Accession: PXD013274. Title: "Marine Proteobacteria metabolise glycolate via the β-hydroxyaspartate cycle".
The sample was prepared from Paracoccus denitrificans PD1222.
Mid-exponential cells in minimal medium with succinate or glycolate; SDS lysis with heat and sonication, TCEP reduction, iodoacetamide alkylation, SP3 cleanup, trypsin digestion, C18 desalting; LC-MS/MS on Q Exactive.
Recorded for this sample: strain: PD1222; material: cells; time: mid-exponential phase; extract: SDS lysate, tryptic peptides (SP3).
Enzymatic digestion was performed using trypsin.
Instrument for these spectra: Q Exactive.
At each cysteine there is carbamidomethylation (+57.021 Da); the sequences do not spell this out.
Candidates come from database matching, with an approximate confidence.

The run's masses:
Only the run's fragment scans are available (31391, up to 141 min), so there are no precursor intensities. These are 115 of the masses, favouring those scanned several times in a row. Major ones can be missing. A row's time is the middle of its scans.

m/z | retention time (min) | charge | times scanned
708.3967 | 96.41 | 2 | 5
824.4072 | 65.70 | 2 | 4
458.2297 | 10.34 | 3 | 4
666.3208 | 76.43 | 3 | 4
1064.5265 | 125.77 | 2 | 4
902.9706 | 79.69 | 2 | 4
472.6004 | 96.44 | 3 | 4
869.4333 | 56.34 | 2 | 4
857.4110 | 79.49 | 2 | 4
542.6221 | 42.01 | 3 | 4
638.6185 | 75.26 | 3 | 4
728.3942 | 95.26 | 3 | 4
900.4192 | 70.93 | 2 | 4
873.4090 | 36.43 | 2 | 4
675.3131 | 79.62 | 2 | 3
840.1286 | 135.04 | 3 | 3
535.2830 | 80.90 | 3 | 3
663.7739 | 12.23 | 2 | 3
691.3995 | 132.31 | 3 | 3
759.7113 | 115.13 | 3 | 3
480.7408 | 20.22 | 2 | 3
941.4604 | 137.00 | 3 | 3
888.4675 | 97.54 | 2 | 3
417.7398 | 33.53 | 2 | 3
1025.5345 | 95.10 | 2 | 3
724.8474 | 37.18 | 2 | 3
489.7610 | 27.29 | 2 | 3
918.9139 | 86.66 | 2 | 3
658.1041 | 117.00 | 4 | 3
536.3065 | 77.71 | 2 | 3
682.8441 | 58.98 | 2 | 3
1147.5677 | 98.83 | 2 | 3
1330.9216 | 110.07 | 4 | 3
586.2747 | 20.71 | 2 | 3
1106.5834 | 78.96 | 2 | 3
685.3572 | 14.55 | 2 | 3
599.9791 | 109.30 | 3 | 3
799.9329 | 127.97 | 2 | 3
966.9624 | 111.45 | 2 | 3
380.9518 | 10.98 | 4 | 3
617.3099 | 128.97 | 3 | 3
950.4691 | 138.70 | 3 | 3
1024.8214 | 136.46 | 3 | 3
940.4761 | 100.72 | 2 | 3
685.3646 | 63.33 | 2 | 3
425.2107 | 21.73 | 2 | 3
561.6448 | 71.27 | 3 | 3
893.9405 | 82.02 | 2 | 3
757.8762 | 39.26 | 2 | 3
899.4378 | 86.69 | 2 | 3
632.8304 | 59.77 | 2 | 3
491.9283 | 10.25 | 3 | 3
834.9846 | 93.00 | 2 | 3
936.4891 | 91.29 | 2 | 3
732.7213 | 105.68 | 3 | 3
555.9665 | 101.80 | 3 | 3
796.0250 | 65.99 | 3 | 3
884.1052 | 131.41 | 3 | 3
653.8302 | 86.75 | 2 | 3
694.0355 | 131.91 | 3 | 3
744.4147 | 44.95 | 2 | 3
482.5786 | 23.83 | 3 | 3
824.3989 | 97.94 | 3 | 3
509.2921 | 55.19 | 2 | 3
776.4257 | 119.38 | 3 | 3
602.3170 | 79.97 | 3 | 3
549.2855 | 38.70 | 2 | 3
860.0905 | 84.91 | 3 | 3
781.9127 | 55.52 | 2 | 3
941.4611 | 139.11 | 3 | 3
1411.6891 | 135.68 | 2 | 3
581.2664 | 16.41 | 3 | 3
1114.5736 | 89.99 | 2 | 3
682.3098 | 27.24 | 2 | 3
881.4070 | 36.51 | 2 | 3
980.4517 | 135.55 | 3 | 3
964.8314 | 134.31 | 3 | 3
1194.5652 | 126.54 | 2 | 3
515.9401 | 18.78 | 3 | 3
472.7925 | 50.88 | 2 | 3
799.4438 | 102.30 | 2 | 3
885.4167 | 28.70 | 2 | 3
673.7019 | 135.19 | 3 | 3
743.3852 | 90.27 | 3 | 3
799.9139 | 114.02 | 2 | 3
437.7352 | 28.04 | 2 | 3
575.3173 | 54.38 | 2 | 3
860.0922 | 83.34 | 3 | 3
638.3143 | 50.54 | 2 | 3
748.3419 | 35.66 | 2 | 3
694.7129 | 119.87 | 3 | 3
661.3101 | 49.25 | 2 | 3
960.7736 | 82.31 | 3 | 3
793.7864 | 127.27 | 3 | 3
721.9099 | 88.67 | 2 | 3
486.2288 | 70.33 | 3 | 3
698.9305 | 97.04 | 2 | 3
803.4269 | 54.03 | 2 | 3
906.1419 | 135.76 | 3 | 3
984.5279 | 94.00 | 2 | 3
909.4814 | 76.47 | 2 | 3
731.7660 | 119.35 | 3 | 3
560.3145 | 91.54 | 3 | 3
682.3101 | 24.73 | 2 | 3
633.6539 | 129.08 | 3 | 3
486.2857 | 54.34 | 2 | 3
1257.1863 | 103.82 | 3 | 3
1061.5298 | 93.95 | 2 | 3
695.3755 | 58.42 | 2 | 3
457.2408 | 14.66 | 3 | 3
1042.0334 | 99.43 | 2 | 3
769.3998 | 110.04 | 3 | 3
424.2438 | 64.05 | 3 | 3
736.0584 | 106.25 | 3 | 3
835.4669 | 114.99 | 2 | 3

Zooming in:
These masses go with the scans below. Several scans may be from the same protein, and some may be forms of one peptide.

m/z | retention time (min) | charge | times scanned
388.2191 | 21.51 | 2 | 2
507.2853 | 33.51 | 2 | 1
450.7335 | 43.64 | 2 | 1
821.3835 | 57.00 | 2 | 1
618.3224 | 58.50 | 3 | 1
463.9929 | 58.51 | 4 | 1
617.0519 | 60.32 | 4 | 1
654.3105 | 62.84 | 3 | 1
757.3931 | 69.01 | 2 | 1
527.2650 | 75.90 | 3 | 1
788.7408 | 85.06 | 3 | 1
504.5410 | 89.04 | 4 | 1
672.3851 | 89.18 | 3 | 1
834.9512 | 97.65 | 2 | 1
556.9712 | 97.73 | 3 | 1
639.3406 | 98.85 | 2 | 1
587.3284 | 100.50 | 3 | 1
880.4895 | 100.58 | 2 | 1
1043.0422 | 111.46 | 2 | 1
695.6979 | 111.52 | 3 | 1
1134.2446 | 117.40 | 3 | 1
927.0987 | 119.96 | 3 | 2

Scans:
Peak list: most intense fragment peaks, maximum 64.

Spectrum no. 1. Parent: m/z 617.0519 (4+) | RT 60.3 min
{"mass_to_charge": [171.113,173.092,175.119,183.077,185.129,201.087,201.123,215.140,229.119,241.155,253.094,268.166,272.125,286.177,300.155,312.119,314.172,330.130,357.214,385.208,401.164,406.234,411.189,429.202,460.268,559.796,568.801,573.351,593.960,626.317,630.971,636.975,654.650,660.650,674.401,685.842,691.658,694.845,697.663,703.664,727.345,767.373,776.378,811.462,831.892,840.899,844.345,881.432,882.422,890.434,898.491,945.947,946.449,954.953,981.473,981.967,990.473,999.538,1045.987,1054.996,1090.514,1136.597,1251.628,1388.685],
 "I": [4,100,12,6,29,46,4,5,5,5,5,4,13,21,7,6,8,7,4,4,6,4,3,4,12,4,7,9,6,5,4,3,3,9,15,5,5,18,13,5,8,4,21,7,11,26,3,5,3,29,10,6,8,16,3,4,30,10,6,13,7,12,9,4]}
Annotation:
175.119,y1+
460.268,y3+
573.351,y4+
674.401,y5+
811.462,y6+
406.234,y6++
898.491,y7+
999.538,y8+
1136.597,y9+
568.801,y9++
1251.628,y10+
626.317,y10++
1388.685,y11+
694.845,y11++
776.378,y12++
840.899,y13++
890.434,y14++
593.960,y14+++
954.953,y15++
636.975,y15+++
990.473,y16++
660.650,y16+++
1054.996,y17++
703.664,y17+++
1090.514,y18++
727.345,y18+++
173.092,b2+
286.177,b3+
357.214,b4+
559.796,y9-H2O++
685.842,y11-H2O++
767.373,y12-H2O++
831.892,y13-H2O++
881.432,y14-H2O++
945.947,y15-H2O++
946.449,y15-NH3++
981.473,y16-H2O++
981.967,y16-NH3++
1045.987,y17-H2O++
268.166,b3-H2O+
183.077,internal-AE-H2O
185.129,internal-AL
201.087,internal-AE
201.123,internal-EV-CO
215.140,internal-TI
229.119,internal-EV
253.094,internal-HD
272.125,internal-AEA
300.155,internal-AEV
312.119,internal-EAE-H2O
314.172,internal-LAE
330.130,internal-EAE
385.208,internal-ALAE
401.164,internal-AEAE
429.202,internal-EAEV
Top candidate: TALAEAEVEYHDHTSHTIWVR - 99%

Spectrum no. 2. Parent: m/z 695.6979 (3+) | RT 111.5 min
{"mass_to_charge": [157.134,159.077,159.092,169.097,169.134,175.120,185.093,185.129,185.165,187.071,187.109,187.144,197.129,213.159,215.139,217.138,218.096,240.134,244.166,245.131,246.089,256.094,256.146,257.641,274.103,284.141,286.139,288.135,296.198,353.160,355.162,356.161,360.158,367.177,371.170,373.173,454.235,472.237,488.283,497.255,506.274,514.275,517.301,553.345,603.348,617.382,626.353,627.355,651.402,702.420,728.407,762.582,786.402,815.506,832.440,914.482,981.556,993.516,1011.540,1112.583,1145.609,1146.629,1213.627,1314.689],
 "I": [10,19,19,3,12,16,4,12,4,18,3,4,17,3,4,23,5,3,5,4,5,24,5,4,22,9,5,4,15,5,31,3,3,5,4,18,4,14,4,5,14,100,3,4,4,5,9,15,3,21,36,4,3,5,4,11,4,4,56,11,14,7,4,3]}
Annotation:
175.120,y1+
514.275,y4+
257.641,y4++
627.355,y5+
728.407,y6+
914.482,y7+
1011.540,y8+
506.274,y8++
1112.583,y9+
1213.627,y10+
1314.689,y11+
187.071,b2+
274.103,b3+
373.173,b4+
472.237,b5+
497.255,y4-NH3+
993.516,y8-H2O+
256.094,b3-H2O+
355.162,b4-H2O+
454.235,b5-H2O+
159.077,a2+
169.097,internal-SV-H2O
185.165,internal-VI-CO
187.109,internal-SV
187.144,internal-TI-CO
197.129,internal-TI-H2O
213.159,internal-VI
215.139,internal-TI
256.146,internal-PW-CO
284.141,internal-PW
288.135,internal-WT
159.092,W immonium
Top candidate: DASVVIWTTTPWTIPQNR - 99%

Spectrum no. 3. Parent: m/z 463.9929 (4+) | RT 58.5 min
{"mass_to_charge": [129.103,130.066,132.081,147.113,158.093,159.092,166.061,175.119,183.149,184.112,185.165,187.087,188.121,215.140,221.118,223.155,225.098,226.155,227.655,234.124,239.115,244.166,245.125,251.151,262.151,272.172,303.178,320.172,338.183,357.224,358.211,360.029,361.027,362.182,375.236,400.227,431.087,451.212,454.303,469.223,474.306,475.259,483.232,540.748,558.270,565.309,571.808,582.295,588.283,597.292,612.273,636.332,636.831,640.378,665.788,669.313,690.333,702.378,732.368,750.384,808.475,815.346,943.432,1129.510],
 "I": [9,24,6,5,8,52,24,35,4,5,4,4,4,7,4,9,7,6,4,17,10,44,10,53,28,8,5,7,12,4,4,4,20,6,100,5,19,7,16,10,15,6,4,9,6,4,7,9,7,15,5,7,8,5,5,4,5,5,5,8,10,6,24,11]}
Annotation:
175.119,y1+
262.151,y2+
375.236,y3+
188.121,y3++
474.306,y4+
571.808,y9++
636.332,y10++
251.151,b2+
338.183,b3+
469.223,b4+
597.292,b10++
690.333,b11++
158.093,y1-NH3+
245.125,y2-NH3+
357.224,y3-H2O+
358.211,y3-NH3+
320.172,b3-H2O+
451.212,b4-H2O+
588.283,b10-H2O++
223.155,a2+
225.098,internal-HS
483.232,internal-NRPD
159.092,W immonium
636.831,y10++ isotope
Top candidate: IHSMIENRPDWVLSR - 99%
Apparently also in the isolation window: LETHTPAWPLPK, 3+, precursor 463.92. Ions: y1+ 147.113, y2+ 244.166, y4+ 454.303, y5+ 640.378, b7+ 750.384, y7+ 808.475

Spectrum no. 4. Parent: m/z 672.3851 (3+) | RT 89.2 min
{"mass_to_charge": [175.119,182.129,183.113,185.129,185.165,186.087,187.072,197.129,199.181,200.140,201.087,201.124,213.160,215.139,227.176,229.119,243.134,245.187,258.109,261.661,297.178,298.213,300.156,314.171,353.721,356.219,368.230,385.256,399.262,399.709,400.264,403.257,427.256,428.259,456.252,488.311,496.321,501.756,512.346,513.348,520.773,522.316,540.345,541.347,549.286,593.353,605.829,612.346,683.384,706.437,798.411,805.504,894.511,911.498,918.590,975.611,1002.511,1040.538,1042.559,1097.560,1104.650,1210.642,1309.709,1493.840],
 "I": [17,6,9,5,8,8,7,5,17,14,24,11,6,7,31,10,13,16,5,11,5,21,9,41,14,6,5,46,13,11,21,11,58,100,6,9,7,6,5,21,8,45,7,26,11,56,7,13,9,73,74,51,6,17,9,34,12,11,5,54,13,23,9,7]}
Annotation:
175.119,y1+
385.256,y3+
522.316,y4+
261.661,y4++
593.353,y5+
297.178,y5++
706.437,y6+
353.721,y6++
805.504,y7+
403.257,y7++
918.590,y8+
975.611,y9+
488.311,y9++
1104.650,y10+
612.346,b6+
683.384,b7+
798.411,b8+
399.709,b8++
911.498,b9+
456.252,b9++
1040.538,b10+
520.773,b10++
1097.560,b11+
549.286,b11++
1210.642,b12+
605.829,b12++
1309.709,b13+
1493.840,b15+
368.230,y3-NH3+
185.129,internal-LA
185.165,internal-LV-CO
187.072,internal-AD
201.124,internal-DL-CO
213.160,internal-LV
215.139,internal-LE-CO
229.119,internal-DL
243.134,internal-LE
258.109,internal-AAD
300.156,internal-ADL
Top candidate: VRDVAAADLEGLVLAHPLR - 99%

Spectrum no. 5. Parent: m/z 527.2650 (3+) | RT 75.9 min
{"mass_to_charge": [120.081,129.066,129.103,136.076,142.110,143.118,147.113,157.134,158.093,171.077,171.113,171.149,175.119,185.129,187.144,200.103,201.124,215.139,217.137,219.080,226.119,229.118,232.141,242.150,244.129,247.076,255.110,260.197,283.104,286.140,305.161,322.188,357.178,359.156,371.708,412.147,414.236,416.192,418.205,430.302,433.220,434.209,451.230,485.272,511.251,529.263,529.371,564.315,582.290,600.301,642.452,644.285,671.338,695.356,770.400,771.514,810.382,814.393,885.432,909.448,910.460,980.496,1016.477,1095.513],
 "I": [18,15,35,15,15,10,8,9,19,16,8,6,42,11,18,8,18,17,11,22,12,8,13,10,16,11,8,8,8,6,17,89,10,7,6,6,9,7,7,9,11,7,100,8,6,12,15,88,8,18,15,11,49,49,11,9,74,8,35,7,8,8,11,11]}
Annotation:
175.119,y1+
322.188,y2+
451.230,y3+
226.119,y3++
564.315,y4+
695.356,y5+
810.382,y6+
909.448,y7+
980.496,y8+
1095.513,y9+
129.066,b2+
242.150,b3+
357.178,b4+
485.272,b5+
600.301,b6+
671.338,b7+
770.400,b8+
885.432,b9+
1016.477,b10+
158.093,y1-NH3+
305.161,y2-NH3+
433.220,y3-H2O+
582.290,b6-H2O+
143.118,internal-GL-CO
171.113,internal-GL
201.124,internal-LD-CO
219.080,internal-DM-CO
229.118,internal-LD
244.129,internal-DK
247.076,internal-DM
286.140,internal-GLD
359.156,internal-DKD
414.236,internal-GLDK
120.081,F immonium
Top candidate: AGLDKDAVDMIEFR - 99%

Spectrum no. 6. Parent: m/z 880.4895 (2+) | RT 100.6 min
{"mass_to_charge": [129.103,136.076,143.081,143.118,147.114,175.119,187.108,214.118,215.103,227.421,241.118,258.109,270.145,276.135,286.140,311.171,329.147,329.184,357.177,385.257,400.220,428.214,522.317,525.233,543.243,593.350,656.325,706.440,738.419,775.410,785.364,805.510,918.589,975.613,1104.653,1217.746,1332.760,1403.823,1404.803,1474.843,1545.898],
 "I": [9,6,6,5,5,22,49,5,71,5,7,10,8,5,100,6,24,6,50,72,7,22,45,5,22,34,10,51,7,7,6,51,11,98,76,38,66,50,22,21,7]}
Relative to scan 4, the neutral mass is about 255.17 Da lighter. Recurring here: scan 4's y3+, y4+, y5+, y6+, y7+, y8+, y9+ and y10+. Shifted by that mass: that scan's b6+ to 357.177 (b4+ here), b7+ to 428.214 (b5+ here), b8+ to 543.243 (b6+ here), b9+ to 656.325 (b7+ here), b10+ to 785.364 (b8+ here).
Annotation:
175.119,y1+
385.257,y3+
522.317,y4+
593.350,y5+
706.440,y6+
805.510,y7+
918.589,y8+
975.613,y9+
1104.653,y10+
1217.746,y11+
1332.760,y12+
1474.843,y14+
215.103,b2+
286.140,b3+
357.177,b4+
428.214,b5+
543.243,b6+
656.325,b7+
785.364,b8+
525.233,b6-H2O+
187.108,a2+
329.184,a4+
400.220,a5+
143.081,internal-AA
214.118,internal-AAA
258.109,internal-AAD
329.147,internal-AAAD
Top candidate: DVAAADLEGLVLAHPLR - 99%

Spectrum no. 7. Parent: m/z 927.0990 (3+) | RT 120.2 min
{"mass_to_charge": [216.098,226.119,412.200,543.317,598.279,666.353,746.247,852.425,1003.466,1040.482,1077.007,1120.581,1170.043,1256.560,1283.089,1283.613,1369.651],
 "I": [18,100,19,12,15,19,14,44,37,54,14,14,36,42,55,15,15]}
Annotation:
666.353,y6+
852.425,y8+
1040.482,y10+
1256.560,y12+
1369.651,y13+
1003.466,y19++
1077.007,y20++
1170.043,y21++
216.098,b2+
226.119,internal-PQ
412.200,internal-PQW
Top candidate: NTPQWFAAIDHELTDGMGEYGGTIR - 90%

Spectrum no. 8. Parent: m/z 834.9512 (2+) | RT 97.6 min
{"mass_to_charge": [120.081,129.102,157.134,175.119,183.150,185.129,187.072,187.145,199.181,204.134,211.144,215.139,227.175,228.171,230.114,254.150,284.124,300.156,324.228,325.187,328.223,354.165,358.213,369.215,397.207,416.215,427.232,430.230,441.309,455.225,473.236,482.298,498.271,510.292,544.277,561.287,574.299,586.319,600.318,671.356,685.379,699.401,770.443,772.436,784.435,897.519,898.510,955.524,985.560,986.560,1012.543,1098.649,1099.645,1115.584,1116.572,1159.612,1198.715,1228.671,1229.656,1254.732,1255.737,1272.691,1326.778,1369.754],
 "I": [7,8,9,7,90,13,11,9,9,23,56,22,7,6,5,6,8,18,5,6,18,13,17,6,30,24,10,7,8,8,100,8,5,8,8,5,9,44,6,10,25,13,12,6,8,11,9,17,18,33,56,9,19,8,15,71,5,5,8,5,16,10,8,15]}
Annotation:
204.134,y2+
416.215,y4+
473.236,y5+
586.319,y6+
699.401,y7+
770.443,y8+
955.524,y10+
1012.543,y11+
1159.612,y12+
1272.691,y13+
1369.754,y14+
685.379,y14++
187.072,b2+
300.156,b3+
397.207,b4+
510.292,b5+
129.102,y1-H2O+
455.225,y5-H2O+
369.215,a4+
482.298,a5+
183.150,internal-LP-CO
199.181,internal-II-CO
211.144,internal-LP
227.175,internal-II
324.228,internal-LPI
358.213,internal-PIF
600.318,internal-PIFGGQ
120.081,F immonium
Top candidate: ADLPIFGGQAIIGPDGK - 99%
Apparently also in the isolation window: ALGTAGVLPTLITDTPK, 2+, precursor 834.48. Ions: b2+ 185.129, y5+ 561.287, y9+ 985.560, y10+ 1098.649, y12+ 1254.732

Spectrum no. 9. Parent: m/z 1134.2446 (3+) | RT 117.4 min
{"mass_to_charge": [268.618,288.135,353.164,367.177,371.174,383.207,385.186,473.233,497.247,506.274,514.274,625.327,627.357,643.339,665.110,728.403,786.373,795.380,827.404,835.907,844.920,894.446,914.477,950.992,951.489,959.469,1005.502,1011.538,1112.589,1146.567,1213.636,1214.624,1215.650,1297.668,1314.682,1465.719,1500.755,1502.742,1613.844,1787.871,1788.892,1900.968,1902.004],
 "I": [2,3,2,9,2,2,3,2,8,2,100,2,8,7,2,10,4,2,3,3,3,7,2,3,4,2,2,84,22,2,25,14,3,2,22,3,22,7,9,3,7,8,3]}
Relative to scan 2, the neutral mass is about 1315.64 Da heavier. Recurring here: that scan's y5+, y6+, y7+, y8+, y8++, y9+, y10+ and y11+. Shifted by that mass: that scan's b5+ to 1787.871 (b17+ here).
Annotation:
514.274,y4+
627.357,y5+
728.403,y6+
914.477,y7+
1011.538,y8+
506.274,y8++
1112.589,y9+
1213.636,y10+
1314.682,y11+
1500.755,y12+
1613.844,y13+
473.233,b5+
643.339,b7+
795.380,b15++
844.920,b16++
1787.871,b17+
894.446,b17++
1900.968,b18+
950.992,b18++
497.247,y4-NH3+
1297.668,y11-NH3+
625.327,b7-H2O+
786.373,b15-H2O++
835.907,b16-H2O++
288.135,internal-WT
367.177,internal-TPW-H2O
385.186,internal-TPW
951.489,b18++ isotope
Top candidate: VASSQGIWETEKDASVVIWTTTPWTIPQNR - 90%

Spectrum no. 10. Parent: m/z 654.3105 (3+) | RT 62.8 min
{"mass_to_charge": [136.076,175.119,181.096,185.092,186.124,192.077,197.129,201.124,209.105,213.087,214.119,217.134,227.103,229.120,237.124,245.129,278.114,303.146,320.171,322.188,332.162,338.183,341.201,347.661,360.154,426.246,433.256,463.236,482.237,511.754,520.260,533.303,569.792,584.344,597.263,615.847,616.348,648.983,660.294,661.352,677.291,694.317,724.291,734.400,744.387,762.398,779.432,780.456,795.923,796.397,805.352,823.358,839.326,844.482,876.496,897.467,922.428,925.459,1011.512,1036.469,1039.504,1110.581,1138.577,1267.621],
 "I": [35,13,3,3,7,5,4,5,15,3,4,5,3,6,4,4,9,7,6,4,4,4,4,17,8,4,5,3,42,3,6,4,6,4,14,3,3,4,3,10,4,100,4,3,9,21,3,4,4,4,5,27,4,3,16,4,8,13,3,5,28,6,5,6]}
Annotation:
175.119,y1+
338.183,y2+
482.237,y4+
597.263,y5+
694.317,y6+
347.661,y6++
823.358,y7+
922.428,y8+
1036.469,y9+
320.171,b2+
433.256,b3+
217.134,b3++
661.352,b5+
762.398,b6+
925.459,b7+
463.236,b7++
1039.504,b8+
520.260,b8++
1138.577,b9+
569.792,b9++
1267.621,b10+
677.291,y6-NH3+
805.352,y7-H2O+
303.146,b2-NH3+
744.387,b6-H2O+
734.400,a6+
897.467,a7+
1011.512,a8+
1110.581,a9+
185.092,internal-PD-CO
186.124,internal-NV-CO
201.124,internal-VE-CO
213.087,internal-PD
214.119,internal-NV
227.103,internal-EP
229.120,internal-VE
278.114,internal-YN
136.076,Y immonium
Top candidate: YRLPMTYNVEPDGSYR - 99%

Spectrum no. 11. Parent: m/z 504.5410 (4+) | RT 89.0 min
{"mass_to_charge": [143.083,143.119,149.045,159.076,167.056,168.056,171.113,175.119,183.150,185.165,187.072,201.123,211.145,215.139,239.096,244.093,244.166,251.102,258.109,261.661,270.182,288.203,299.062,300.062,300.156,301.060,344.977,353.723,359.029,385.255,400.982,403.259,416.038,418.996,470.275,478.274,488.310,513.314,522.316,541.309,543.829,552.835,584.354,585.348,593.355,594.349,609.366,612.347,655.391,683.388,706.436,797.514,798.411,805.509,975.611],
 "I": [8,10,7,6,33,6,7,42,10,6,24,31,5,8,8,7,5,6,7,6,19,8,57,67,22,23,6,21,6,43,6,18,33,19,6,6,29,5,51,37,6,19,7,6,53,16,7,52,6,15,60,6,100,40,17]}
The same neutral mass as scan 4, in a different charge state and at about the same time. Recurring here: scan 4's y4++, y5+, y6+, y6++, y7+, y7++, y9+ and y9++.
Annotation:
175.119,y1+
288.203,y2+
385.255,y3+
522.316,y4+
261.661,y4++
593.355,y5+
706.436,y6+
353.723,y6++
805.509,y7+
403.259,y7++
975.611,y9+
488.310,y9++
552.835,y10++
609.366,y11++
470.275,b4+
541.309,b5+
612.347,b6+
683.388,b7+
798.411,b8+
543.829,y10-H2O++
513.314,a5+
584.354,a6+
655.391,a7+
143.083,internal-AA
143.119,internal-VA-CO
159.076,internal-AD-CO
171.113,internal-VA
183.150,internal-PL-CO
187.072,internal-AD
211.145,internal-PL
258.109,internal-AAD
270.182,internal-GLV
300.156,internal-ADL
Top candidate: VRDVAAADLEGLVLAHPLR - 99%

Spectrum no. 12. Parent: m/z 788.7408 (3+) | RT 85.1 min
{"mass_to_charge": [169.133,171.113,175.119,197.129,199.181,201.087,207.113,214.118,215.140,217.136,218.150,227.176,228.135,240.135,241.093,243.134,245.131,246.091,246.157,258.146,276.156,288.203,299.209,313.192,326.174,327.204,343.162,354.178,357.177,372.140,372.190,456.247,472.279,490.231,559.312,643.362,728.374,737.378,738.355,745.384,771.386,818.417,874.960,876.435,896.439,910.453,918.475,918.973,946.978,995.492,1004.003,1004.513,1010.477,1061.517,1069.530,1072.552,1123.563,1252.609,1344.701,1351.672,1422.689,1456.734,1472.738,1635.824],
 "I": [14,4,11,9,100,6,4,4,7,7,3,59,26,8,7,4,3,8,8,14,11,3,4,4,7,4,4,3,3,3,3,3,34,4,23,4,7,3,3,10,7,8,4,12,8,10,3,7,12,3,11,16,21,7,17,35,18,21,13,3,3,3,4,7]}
Annotation:
276.156,y2+
472.279,y4+
559.312,y5+
745.384,y6+
876.435,y7+
1072.552,y9+
1344.701,y12+
1635.824,y14+
818.417,y14++
874.960,y15++
918.475,y16++
1004.003,y18++
1069.530,y19++
227.176,b2+
946.978,b17++
995.492,b18++
258.146,y2-H2O+
199.181,a2+
169.133,internal-PV-CO
197.129,internal-PV
217.136,internal-LM-CO
245.131,internal-LM
246.091,internal-MN
326.174,internal-PVE
372.190,internal-NGSL
918.973,y16++ isotope
1004.513,y18++ isotope
Top candidate: LLMNGSLYQGSKPVMWSPVEK - 99%

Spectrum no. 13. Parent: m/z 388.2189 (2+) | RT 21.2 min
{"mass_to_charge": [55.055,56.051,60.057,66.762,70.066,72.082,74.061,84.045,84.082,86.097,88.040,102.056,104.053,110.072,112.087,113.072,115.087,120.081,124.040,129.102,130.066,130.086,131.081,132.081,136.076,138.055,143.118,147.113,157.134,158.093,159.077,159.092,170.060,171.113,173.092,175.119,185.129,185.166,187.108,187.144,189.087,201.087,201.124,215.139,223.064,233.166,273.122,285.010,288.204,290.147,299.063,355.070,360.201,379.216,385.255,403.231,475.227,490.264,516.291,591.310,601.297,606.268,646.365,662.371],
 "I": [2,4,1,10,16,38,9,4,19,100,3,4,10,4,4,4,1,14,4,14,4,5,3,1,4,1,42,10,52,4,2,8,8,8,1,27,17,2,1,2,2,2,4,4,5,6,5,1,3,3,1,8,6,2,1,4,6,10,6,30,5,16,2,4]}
Annotation:
175.119,y1+
290.147,y2+
403.231,y3+
490.264,y4+
591.310,y5+
185.129,b2+
158.093,y1-NH3+
273.122,y2-NH3+
157.134,a2+
379.216,parent-H2O++
187.144,internal-LT-CO
189.087,internal-TS
201.124,internal-SI
215.139,internal-LT
74.061,T immonium
86.097,L/I immonium
88.040,D immonium
112.087,R-NH3 immonium
Top candidate: ALTSIDR - 98%

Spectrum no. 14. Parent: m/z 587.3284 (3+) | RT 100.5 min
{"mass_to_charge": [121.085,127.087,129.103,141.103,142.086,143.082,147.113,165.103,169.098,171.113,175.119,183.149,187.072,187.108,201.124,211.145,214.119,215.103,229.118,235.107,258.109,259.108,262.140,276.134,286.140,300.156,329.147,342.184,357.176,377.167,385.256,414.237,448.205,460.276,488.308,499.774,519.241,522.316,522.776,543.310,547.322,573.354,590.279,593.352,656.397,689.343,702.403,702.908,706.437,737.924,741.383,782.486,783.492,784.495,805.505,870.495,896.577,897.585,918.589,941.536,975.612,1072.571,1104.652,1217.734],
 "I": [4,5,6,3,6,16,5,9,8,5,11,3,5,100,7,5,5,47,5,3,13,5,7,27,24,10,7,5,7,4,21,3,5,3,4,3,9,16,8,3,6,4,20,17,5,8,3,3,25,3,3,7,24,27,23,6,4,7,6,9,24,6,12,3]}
Same neutral mass as scan 6, in a different charge state and at about the same time. Recurring here: that scan's y4+, y5+, y6+, y7+, y8+, y9+, y10+ and y11+.
Annotation:
175.119,y1+
385.256,y3+
522.316,y4+
593.352,y5+
706.437,y6+
805.505,y7+
918.589,y8+
975.612,y9+
488.308,y9++
1104.652,y10+
1217.734,y11+
702.403,y13++
737.924,y14++
215.103,b2+
286.140,b3+
357.176,b4+
187.108,a2+
143.082,internal-AA
171.113,internal-VA
183.149,internal-PL-CO
187.072,internal-AD
201.124,internal-DL-CO
211.145,internal-PL
214.119,internal-AAA
229.118,internal-DL
258.109,internal-AAD
300.156,internal-ADL
329.147,internal-AAAD
702.908,y13++ isotope
Top candidate: DVAAADLEGLVLAHPLR - 99%

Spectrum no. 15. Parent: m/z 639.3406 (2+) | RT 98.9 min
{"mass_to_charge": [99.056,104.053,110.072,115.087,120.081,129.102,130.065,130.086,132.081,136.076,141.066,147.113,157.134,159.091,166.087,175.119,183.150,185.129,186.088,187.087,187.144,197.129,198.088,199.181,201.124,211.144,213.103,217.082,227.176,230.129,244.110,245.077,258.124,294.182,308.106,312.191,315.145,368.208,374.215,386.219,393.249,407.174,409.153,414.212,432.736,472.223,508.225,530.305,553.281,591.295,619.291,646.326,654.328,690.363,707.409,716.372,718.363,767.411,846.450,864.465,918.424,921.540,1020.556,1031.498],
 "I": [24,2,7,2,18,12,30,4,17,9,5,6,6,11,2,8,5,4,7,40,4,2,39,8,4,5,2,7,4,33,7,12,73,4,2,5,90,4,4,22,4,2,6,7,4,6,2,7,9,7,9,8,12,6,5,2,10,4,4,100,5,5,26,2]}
Annotation:
147.113,y1+
393.249,y3+
553.281,y4+
654.328,y5+
767.411,y6+
864.465,y7+
432.736,y7++
1020.556,y9+
258.124,b2+
315.145,b3+
414.212,b4+
129.102,y1-H2O+
130.086,y1-NH3+
846.450,y7-H2O+
230.129,a2+
386.219,a4+
183.150,internal-PL-CO
197.129,internal-VP
211.144,internal-PL
244.110,internal-WG
294.182,internal-PLT-H2O
308.106,internal-CF
312.191,internal-PLT
407.174,internal-CFV
409.153,internal-TCF
472.223,internal-PLTC
508.225,internal-TCFV
619.291,internal-PLTCF
718.363,internal-PLTCFV
120.081,F immonium
159.091,W immonium
Top candidate: AWGVPLTCFVK - 99%

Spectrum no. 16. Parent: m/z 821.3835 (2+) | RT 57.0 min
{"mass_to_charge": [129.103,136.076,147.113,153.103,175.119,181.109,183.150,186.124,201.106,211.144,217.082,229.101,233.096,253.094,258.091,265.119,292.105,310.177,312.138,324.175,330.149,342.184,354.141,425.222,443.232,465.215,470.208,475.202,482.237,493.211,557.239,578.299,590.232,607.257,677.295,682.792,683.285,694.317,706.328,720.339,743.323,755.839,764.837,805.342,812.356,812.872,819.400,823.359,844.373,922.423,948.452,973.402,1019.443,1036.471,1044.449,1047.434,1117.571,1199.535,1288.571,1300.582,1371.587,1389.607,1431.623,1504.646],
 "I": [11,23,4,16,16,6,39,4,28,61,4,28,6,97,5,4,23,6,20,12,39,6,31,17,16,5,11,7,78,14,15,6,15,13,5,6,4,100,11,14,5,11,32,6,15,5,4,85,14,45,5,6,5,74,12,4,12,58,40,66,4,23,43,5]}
Against scan 10, the neutral mass is about 319.16 Da lighter. The peaks in common include that scan's y1+, y4+, y6+, y7+, y8+ and y9+. Shifted by that mass: scan 10's b6+ to 443.232 (b4+ here), b8+ to 720.339 (b6+ here), b10+ to 948.452 (b8+ here).
Annotation:
175.119,y1+
482.237,y4+
694.317,y6+
823.359,y7+
922.423,y8+
1036.471,y9+
1199.535,y10+
1300.582,y11+
1431.623,y12+
764.837,y13++
211.144,b2+
342.184,b3+
443.232,b4+
720.339,b6+
819.400,b7+
948.452,b8+
677.295,y6-NH3+
805.342,y7-H2O+
1019.443,y9-NH3+
755.839,y13-H2O++
324.175,b3-H2O+
183.150,a2+
812.872,parent-NH3++
201.106,internal-PM-CO
229.101,internal-PM
233.096,internal-MT
265.119,internal-TY
312.138,internal-PMT-H2O
330.149,internal-PMT
493.211,internal-PMTY
607.257,internal-PMTYN
706.328,internal-PMTYNV
136.076,Y immonium
Top candidate: LPMTYNVEPDGSYR - 99%
Apparently also in the isolation window: HDTPFAETWSCYK, 2+, precursor 821.35. Ions: y1+ 147.113, b2+ 253.094, y2+ 310.177, b3+ 354.141, y3+ 470.208, y4+ 557.239, y5+ 743.323, y6+ 844.373, y8+ 1044.449, y10+ 1288.571, y11+ 1389.607, y12+ 1504.646

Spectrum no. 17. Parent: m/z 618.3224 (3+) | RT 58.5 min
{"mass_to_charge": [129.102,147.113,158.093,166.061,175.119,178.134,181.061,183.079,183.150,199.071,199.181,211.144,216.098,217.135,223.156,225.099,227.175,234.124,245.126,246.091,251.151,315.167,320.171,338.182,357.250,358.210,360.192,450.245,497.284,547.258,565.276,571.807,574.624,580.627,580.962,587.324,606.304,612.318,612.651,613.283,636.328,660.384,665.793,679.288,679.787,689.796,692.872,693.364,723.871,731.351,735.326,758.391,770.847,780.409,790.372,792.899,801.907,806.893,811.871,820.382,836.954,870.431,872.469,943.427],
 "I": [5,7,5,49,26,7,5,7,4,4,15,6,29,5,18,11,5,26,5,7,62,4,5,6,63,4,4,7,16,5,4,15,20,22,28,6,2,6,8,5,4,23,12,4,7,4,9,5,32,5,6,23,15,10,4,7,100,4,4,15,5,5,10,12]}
Same neutral mass as scan 3, in a different charge state and at about the same time. The peaks in common include scan 3's b2+, b3+, y1+, y9++ and y10++.
Annotation:
175.119,y1+
660.384,y5+
872.469,y7+
571.807,y9++
636.328,y10++
692.872,y11++
758.391,y12++
801.907,y13++
870.431,y14++
580.627,y14+++
251.151,b2+
338.182,b3+
158.093,y1-NH3+
245.126,y2-NH3+
358.210,y3-NH3+
792.899,y13-H2O++
320.171,b3-H2O+
731.351,b12-NH3++
223.156,a2+
612.318,parent-H2O+++
612.651,parent-NH3+++
225.099,internal-HS
580.962,y14+++ isotope
Top candidate: IHSMIENRPDWVLSR - 99%

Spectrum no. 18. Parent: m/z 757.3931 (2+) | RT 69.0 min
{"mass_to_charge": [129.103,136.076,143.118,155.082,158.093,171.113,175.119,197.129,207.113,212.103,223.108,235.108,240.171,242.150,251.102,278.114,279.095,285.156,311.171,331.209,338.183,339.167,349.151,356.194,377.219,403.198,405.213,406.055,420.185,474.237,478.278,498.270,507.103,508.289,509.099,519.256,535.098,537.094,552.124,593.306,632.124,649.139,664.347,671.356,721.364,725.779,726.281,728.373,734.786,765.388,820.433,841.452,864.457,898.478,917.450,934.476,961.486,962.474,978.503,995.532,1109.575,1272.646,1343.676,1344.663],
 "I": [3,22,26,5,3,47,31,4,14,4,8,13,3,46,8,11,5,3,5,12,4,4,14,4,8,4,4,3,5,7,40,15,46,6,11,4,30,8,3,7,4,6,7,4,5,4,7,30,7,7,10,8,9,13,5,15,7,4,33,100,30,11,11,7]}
Annotation:
175.119,y1+
338.183,y2+
508.289,y4+
671.356,y5+
728.373,y6+
841.452,y7+
898.478,y8+
995.532,y9+
498.270,y9++
1109.575,y10+
1272.646,y11+
1343.676,y12+
171.113,b2+
242.150,b3+
405.213,b4+
519.256,b5+
158.093,y1-NH3+
978.503,y9-NH3+
143.118,a2+
377.219,a4+
155.082,internal-PG
207.113,internal-AY-CO
212.103,internal-NP
235.108,internal-AY
278.114,internal-YN
349.151,internal-AYN
136.076,Y immonium
Top candidate: AVAYNPGIGYGLYR - 99%

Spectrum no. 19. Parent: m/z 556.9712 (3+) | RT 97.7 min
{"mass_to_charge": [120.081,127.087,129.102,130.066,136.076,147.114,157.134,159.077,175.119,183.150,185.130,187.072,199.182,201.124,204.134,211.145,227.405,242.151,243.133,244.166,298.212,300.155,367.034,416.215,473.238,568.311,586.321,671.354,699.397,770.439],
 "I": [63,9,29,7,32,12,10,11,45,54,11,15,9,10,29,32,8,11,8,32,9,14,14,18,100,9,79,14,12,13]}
The same neutral mass as scan 8, at another charge and at about the same time. Recurring here: that scan's b2+, b3+, y2+, y4+, y5+, y6+ and y8+.
Annotation:
147.114,y1+
204.134,y2+
416.215,y4+
473.238,y5+
586.321,y6+
770.439,y8+
187.072,b2+
300.155,b3+
129.102,y1-H2O+
568.311,y6-H2O+
159.077,a2+
157.134,internal-AI-CO
183.150,internal-LP-CO
185.130,internal-AI
211.145,internal-LP
298.212,internal-AII
120.081,F immonium
Top candidate: ADLPIFGGQAIIGPDGK - 99%

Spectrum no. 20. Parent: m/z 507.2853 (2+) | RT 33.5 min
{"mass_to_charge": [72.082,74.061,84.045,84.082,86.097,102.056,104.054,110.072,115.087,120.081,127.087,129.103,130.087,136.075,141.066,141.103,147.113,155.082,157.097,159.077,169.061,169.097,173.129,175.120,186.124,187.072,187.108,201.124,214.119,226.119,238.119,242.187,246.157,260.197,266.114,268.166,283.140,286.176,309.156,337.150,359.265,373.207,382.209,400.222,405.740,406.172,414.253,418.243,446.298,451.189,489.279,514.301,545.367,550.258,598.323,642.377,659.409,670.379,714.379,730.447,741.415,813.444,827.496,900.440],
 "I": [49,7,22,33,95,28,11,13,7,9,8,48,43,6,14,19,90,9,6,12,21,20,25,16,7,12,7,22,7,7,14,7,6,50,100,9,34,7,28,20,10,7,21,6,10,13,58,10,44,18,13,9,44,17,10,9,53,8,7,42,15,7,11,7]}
Annotation:
147.113,y1+
260.197,y2+
359.265,y3+
446.298,y4+
545.367,y5+
659.409,y6+
730.447,y7+
827.496,y8+
414.253,y8++
187.072,b2+
129.103,y1-H2O+
130.087,y1-NH3+
242.187,y2-H2O+
642.377,y6-NH3+
405.740,y8-NH3++
169.061,b2-H2O+
266.114,b3-H2O+
337.150,b4-H2O+
451.189,b5-H2O+
550.258,b6-H2O+
102.056,a1+
159.077,a2+
127.087,internal-GP-CO
141.103,internal-PA-CO
155.082,internal-GP
169.097,internal-PA
186.124,internal-NV-CO
187.108,internal-VS
214.119,internal-NV
226.119,internal-GPA
268.166,internal-VSV-H2O
283.140,internal-PAN
286.176,internal-VSV
382.209,internal-PANV
400.222,internal-NVSV
72.082,V immonium
84.045,E-H2O immonium
84.082,K-NH3 immonium
86.097,L/I immonium
Top candidate: EGPANVSVIK - 99%

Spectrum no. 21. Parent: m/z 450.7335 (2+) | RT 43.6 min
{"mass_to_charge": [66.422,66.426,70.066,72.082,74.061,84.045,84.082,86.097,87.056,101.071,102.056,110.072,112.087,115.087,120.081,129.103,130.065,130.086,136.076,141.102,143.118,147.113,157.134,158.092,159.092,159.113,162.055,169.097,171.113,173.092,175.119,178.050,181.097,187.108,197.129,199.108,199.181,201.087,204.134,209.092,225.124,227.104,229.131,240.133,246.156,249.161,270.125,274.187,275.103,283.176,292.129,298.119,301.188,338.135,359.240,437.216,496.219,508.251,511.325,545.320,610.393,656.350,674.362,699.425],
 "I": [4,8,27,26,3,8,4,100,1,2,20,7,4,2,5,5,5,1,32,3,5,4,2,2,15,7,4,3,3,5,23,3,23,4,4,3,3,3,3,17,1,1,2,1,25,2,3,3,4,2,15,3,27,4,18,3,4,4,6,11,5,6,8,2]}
Annotation:
175.119,y1+
246.156,y2+
359.240,y3+
545.320,y4+
674.362,y5+
227.104,b2+
158.092,y1-NH3+
229.131,y2-NH3+
656.350,y5-H2O+
209.092,b2-H2O+
338.135,b3-H2O+
102.056,a1+
199.108,a2+
70.066,P immonium
84.045,E-H2O immonium
86.097,L/I immonium
112.087,R-NH3 immonium
159.092,W immonium
Top candidate: EPEWLAR - 99%

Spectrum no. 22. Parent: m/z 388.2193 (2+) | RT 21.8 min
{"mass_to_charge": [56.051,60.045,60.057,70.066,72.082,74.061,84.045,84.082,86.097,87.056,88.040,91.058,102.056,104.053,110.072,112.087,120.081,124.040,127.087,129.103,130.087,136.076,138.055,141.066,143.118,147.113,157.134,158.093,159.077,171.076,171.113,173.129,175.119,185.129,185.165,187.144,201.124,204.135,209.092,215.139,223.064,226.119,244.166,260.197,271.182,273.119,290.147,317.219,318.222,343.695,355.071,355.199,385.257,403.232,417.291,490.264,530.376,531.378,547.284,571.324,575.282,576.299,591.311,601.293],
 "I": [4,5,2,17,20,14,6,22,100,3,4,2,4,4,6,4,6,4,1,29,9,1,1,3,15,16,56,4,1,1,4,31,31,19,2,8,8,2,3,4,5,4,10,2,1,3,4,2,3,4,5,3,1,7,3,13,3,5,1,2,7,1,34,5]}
Same precursor as scan 13. Recurring here: scan 13's b2+, y1+, y2+, y3+, y4+ and y5+.
Annotation:
175.119,y1+
290.147,y2+
403.232,y3+
490.264,y4+
591.311,y5+
185.129,b2+
158.093,y1-NH3+
273.119,y2-NH3+
343.695,y6-H2O++
355.199,b4-H2O+
157.134,a2+
173.129,internal-SI-CO
187.144,internal-LT-CO
201.124,internal-SI
215.139,internal-LT
60.045,S immonium
74.061,T immonium
86.097,L/I immonium
88.040,D immonium
112.087,R-NH3 immonium
Top candidate: ALTSIDR - 99%

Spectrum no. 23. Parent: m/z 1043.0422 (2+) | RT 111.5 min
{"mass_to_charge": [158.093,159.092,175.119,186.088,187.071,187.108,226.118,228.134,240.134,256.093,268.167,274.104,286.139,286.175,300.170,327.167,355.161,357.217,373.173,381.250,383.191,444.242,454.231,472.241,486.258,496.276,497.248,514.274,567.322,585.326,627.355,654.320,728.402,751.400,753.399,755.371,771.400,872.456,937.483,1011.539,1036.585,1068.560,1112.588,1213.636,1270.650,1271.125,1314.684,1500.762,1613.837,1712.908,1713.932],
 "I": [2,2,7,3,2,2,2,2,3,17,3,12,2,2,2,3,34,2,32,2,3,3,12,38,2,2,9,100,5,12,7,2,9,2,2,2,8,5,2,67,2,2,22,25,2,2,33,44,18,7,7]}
Same neutral mass as scan 2, at another charge and at about the same time. Shared peaks include scan 2's y1+, y4+, y5+, y6+, y8+, y9+, y10+ and y11+.
Annotation:
175.119,y1+
514.274,y4+
627.355,y5+
728.402,y6+
1011.539,y8+
1112.588,y9+
1213.636,y10+
1314.684,y11+
1500.762,y12+
1613.837,y13+
1712.908,y14+
187.071,b2+
274.104,b3+
373.173,b4+
472.241,b5+
585.326,b6+
771.400,b7+
872.456,b8+
158.093,y1-NH3+
497.248,y4-NH3+
256.093,b3-H2O+
355.161,b4-H2O+
454.231,b5-H2O+
753.399,b7-H2O+
187.108,internal-SV
226.118,internal-PQ
268.167,internal-SVV-H2O
286.175,internal-SVV
300.170,internal-IW
159.092,W immonium
Top candidate: DASVVIWTTTPWTIPQNR - 99%

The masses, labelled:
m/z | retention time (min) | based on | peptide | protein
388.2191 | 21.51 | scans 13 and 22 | ALTSIDR | ileS
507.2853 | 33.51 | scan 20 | EGPANVSVIK | ileS
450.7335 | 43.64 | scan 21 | EPEWLAR | ileS
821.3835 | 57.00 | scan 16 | LPMTYNVEPDGSYR | ileS
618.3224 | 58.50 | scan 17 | IHSMIENRPDWVLSR | ileS
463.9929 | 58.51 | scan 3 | IHSMIENRPDWVLSR | ileS
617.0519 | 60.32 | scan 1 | TALAEAEVEYHDHTSHTIWVR | ileS
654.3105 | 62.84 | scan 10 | YRLPMTYNVEPDGSYR | ileS
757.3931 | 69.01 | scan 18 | AVAYNPGIGYGLYR | ileS
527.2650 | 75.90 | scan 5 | AGLDKDAVDMIEFR | ileS
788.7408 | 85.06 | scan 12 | LLMNGSLYQGSKPVMWSPVEK | ileS
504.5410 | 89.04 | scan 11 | VRDVAAADLEGLVLAHPLR | ileS
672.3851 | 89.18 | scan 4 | VRDVAAADLEGLVLAHPLR | ileS
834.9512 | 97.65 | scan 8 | ADLPIFGGQAIIGPDGK | ileS
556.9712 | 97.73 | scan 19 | ADLPIFGGQAIIGPDGK | ileS
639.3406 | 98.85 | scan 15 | AWGVPLTCFVK | ileS
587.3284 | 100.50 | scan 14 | DVAAADLEGLVLAHPLR | ileS
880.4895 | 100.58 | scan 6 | DVAAADLEGLVLAHPLR | ileS
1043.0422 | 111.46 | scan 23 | DASVVIWTTTPWTIPQNR | ileS
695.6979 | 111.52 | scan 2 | DASVVIWTTTPWTIPQNR | ileS
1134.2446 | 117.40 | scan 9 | VASSQGIWETEKDASVVIWTTTPWTIPQNR | ileS
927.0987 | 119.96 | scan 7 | NTPQWFAAIDHELTDGMGEYGGTIR | ileS

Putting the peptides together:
- Scans 1, 2, 3, 4, 5, 6, 7, 8, 9, 10, 11, 12, 13, 14, 15, 16, 17, 18, 19, 20, 21, 22 and 23: 17 peptides of Isoleucine--tRNA ligase (ileS, A1B835). These scans cover residues 46-52, 134-147, 196-237, 240-283, 321-339, 386-428, 460-484, 487-493, 506-520 and 523-533 of its 987 residues.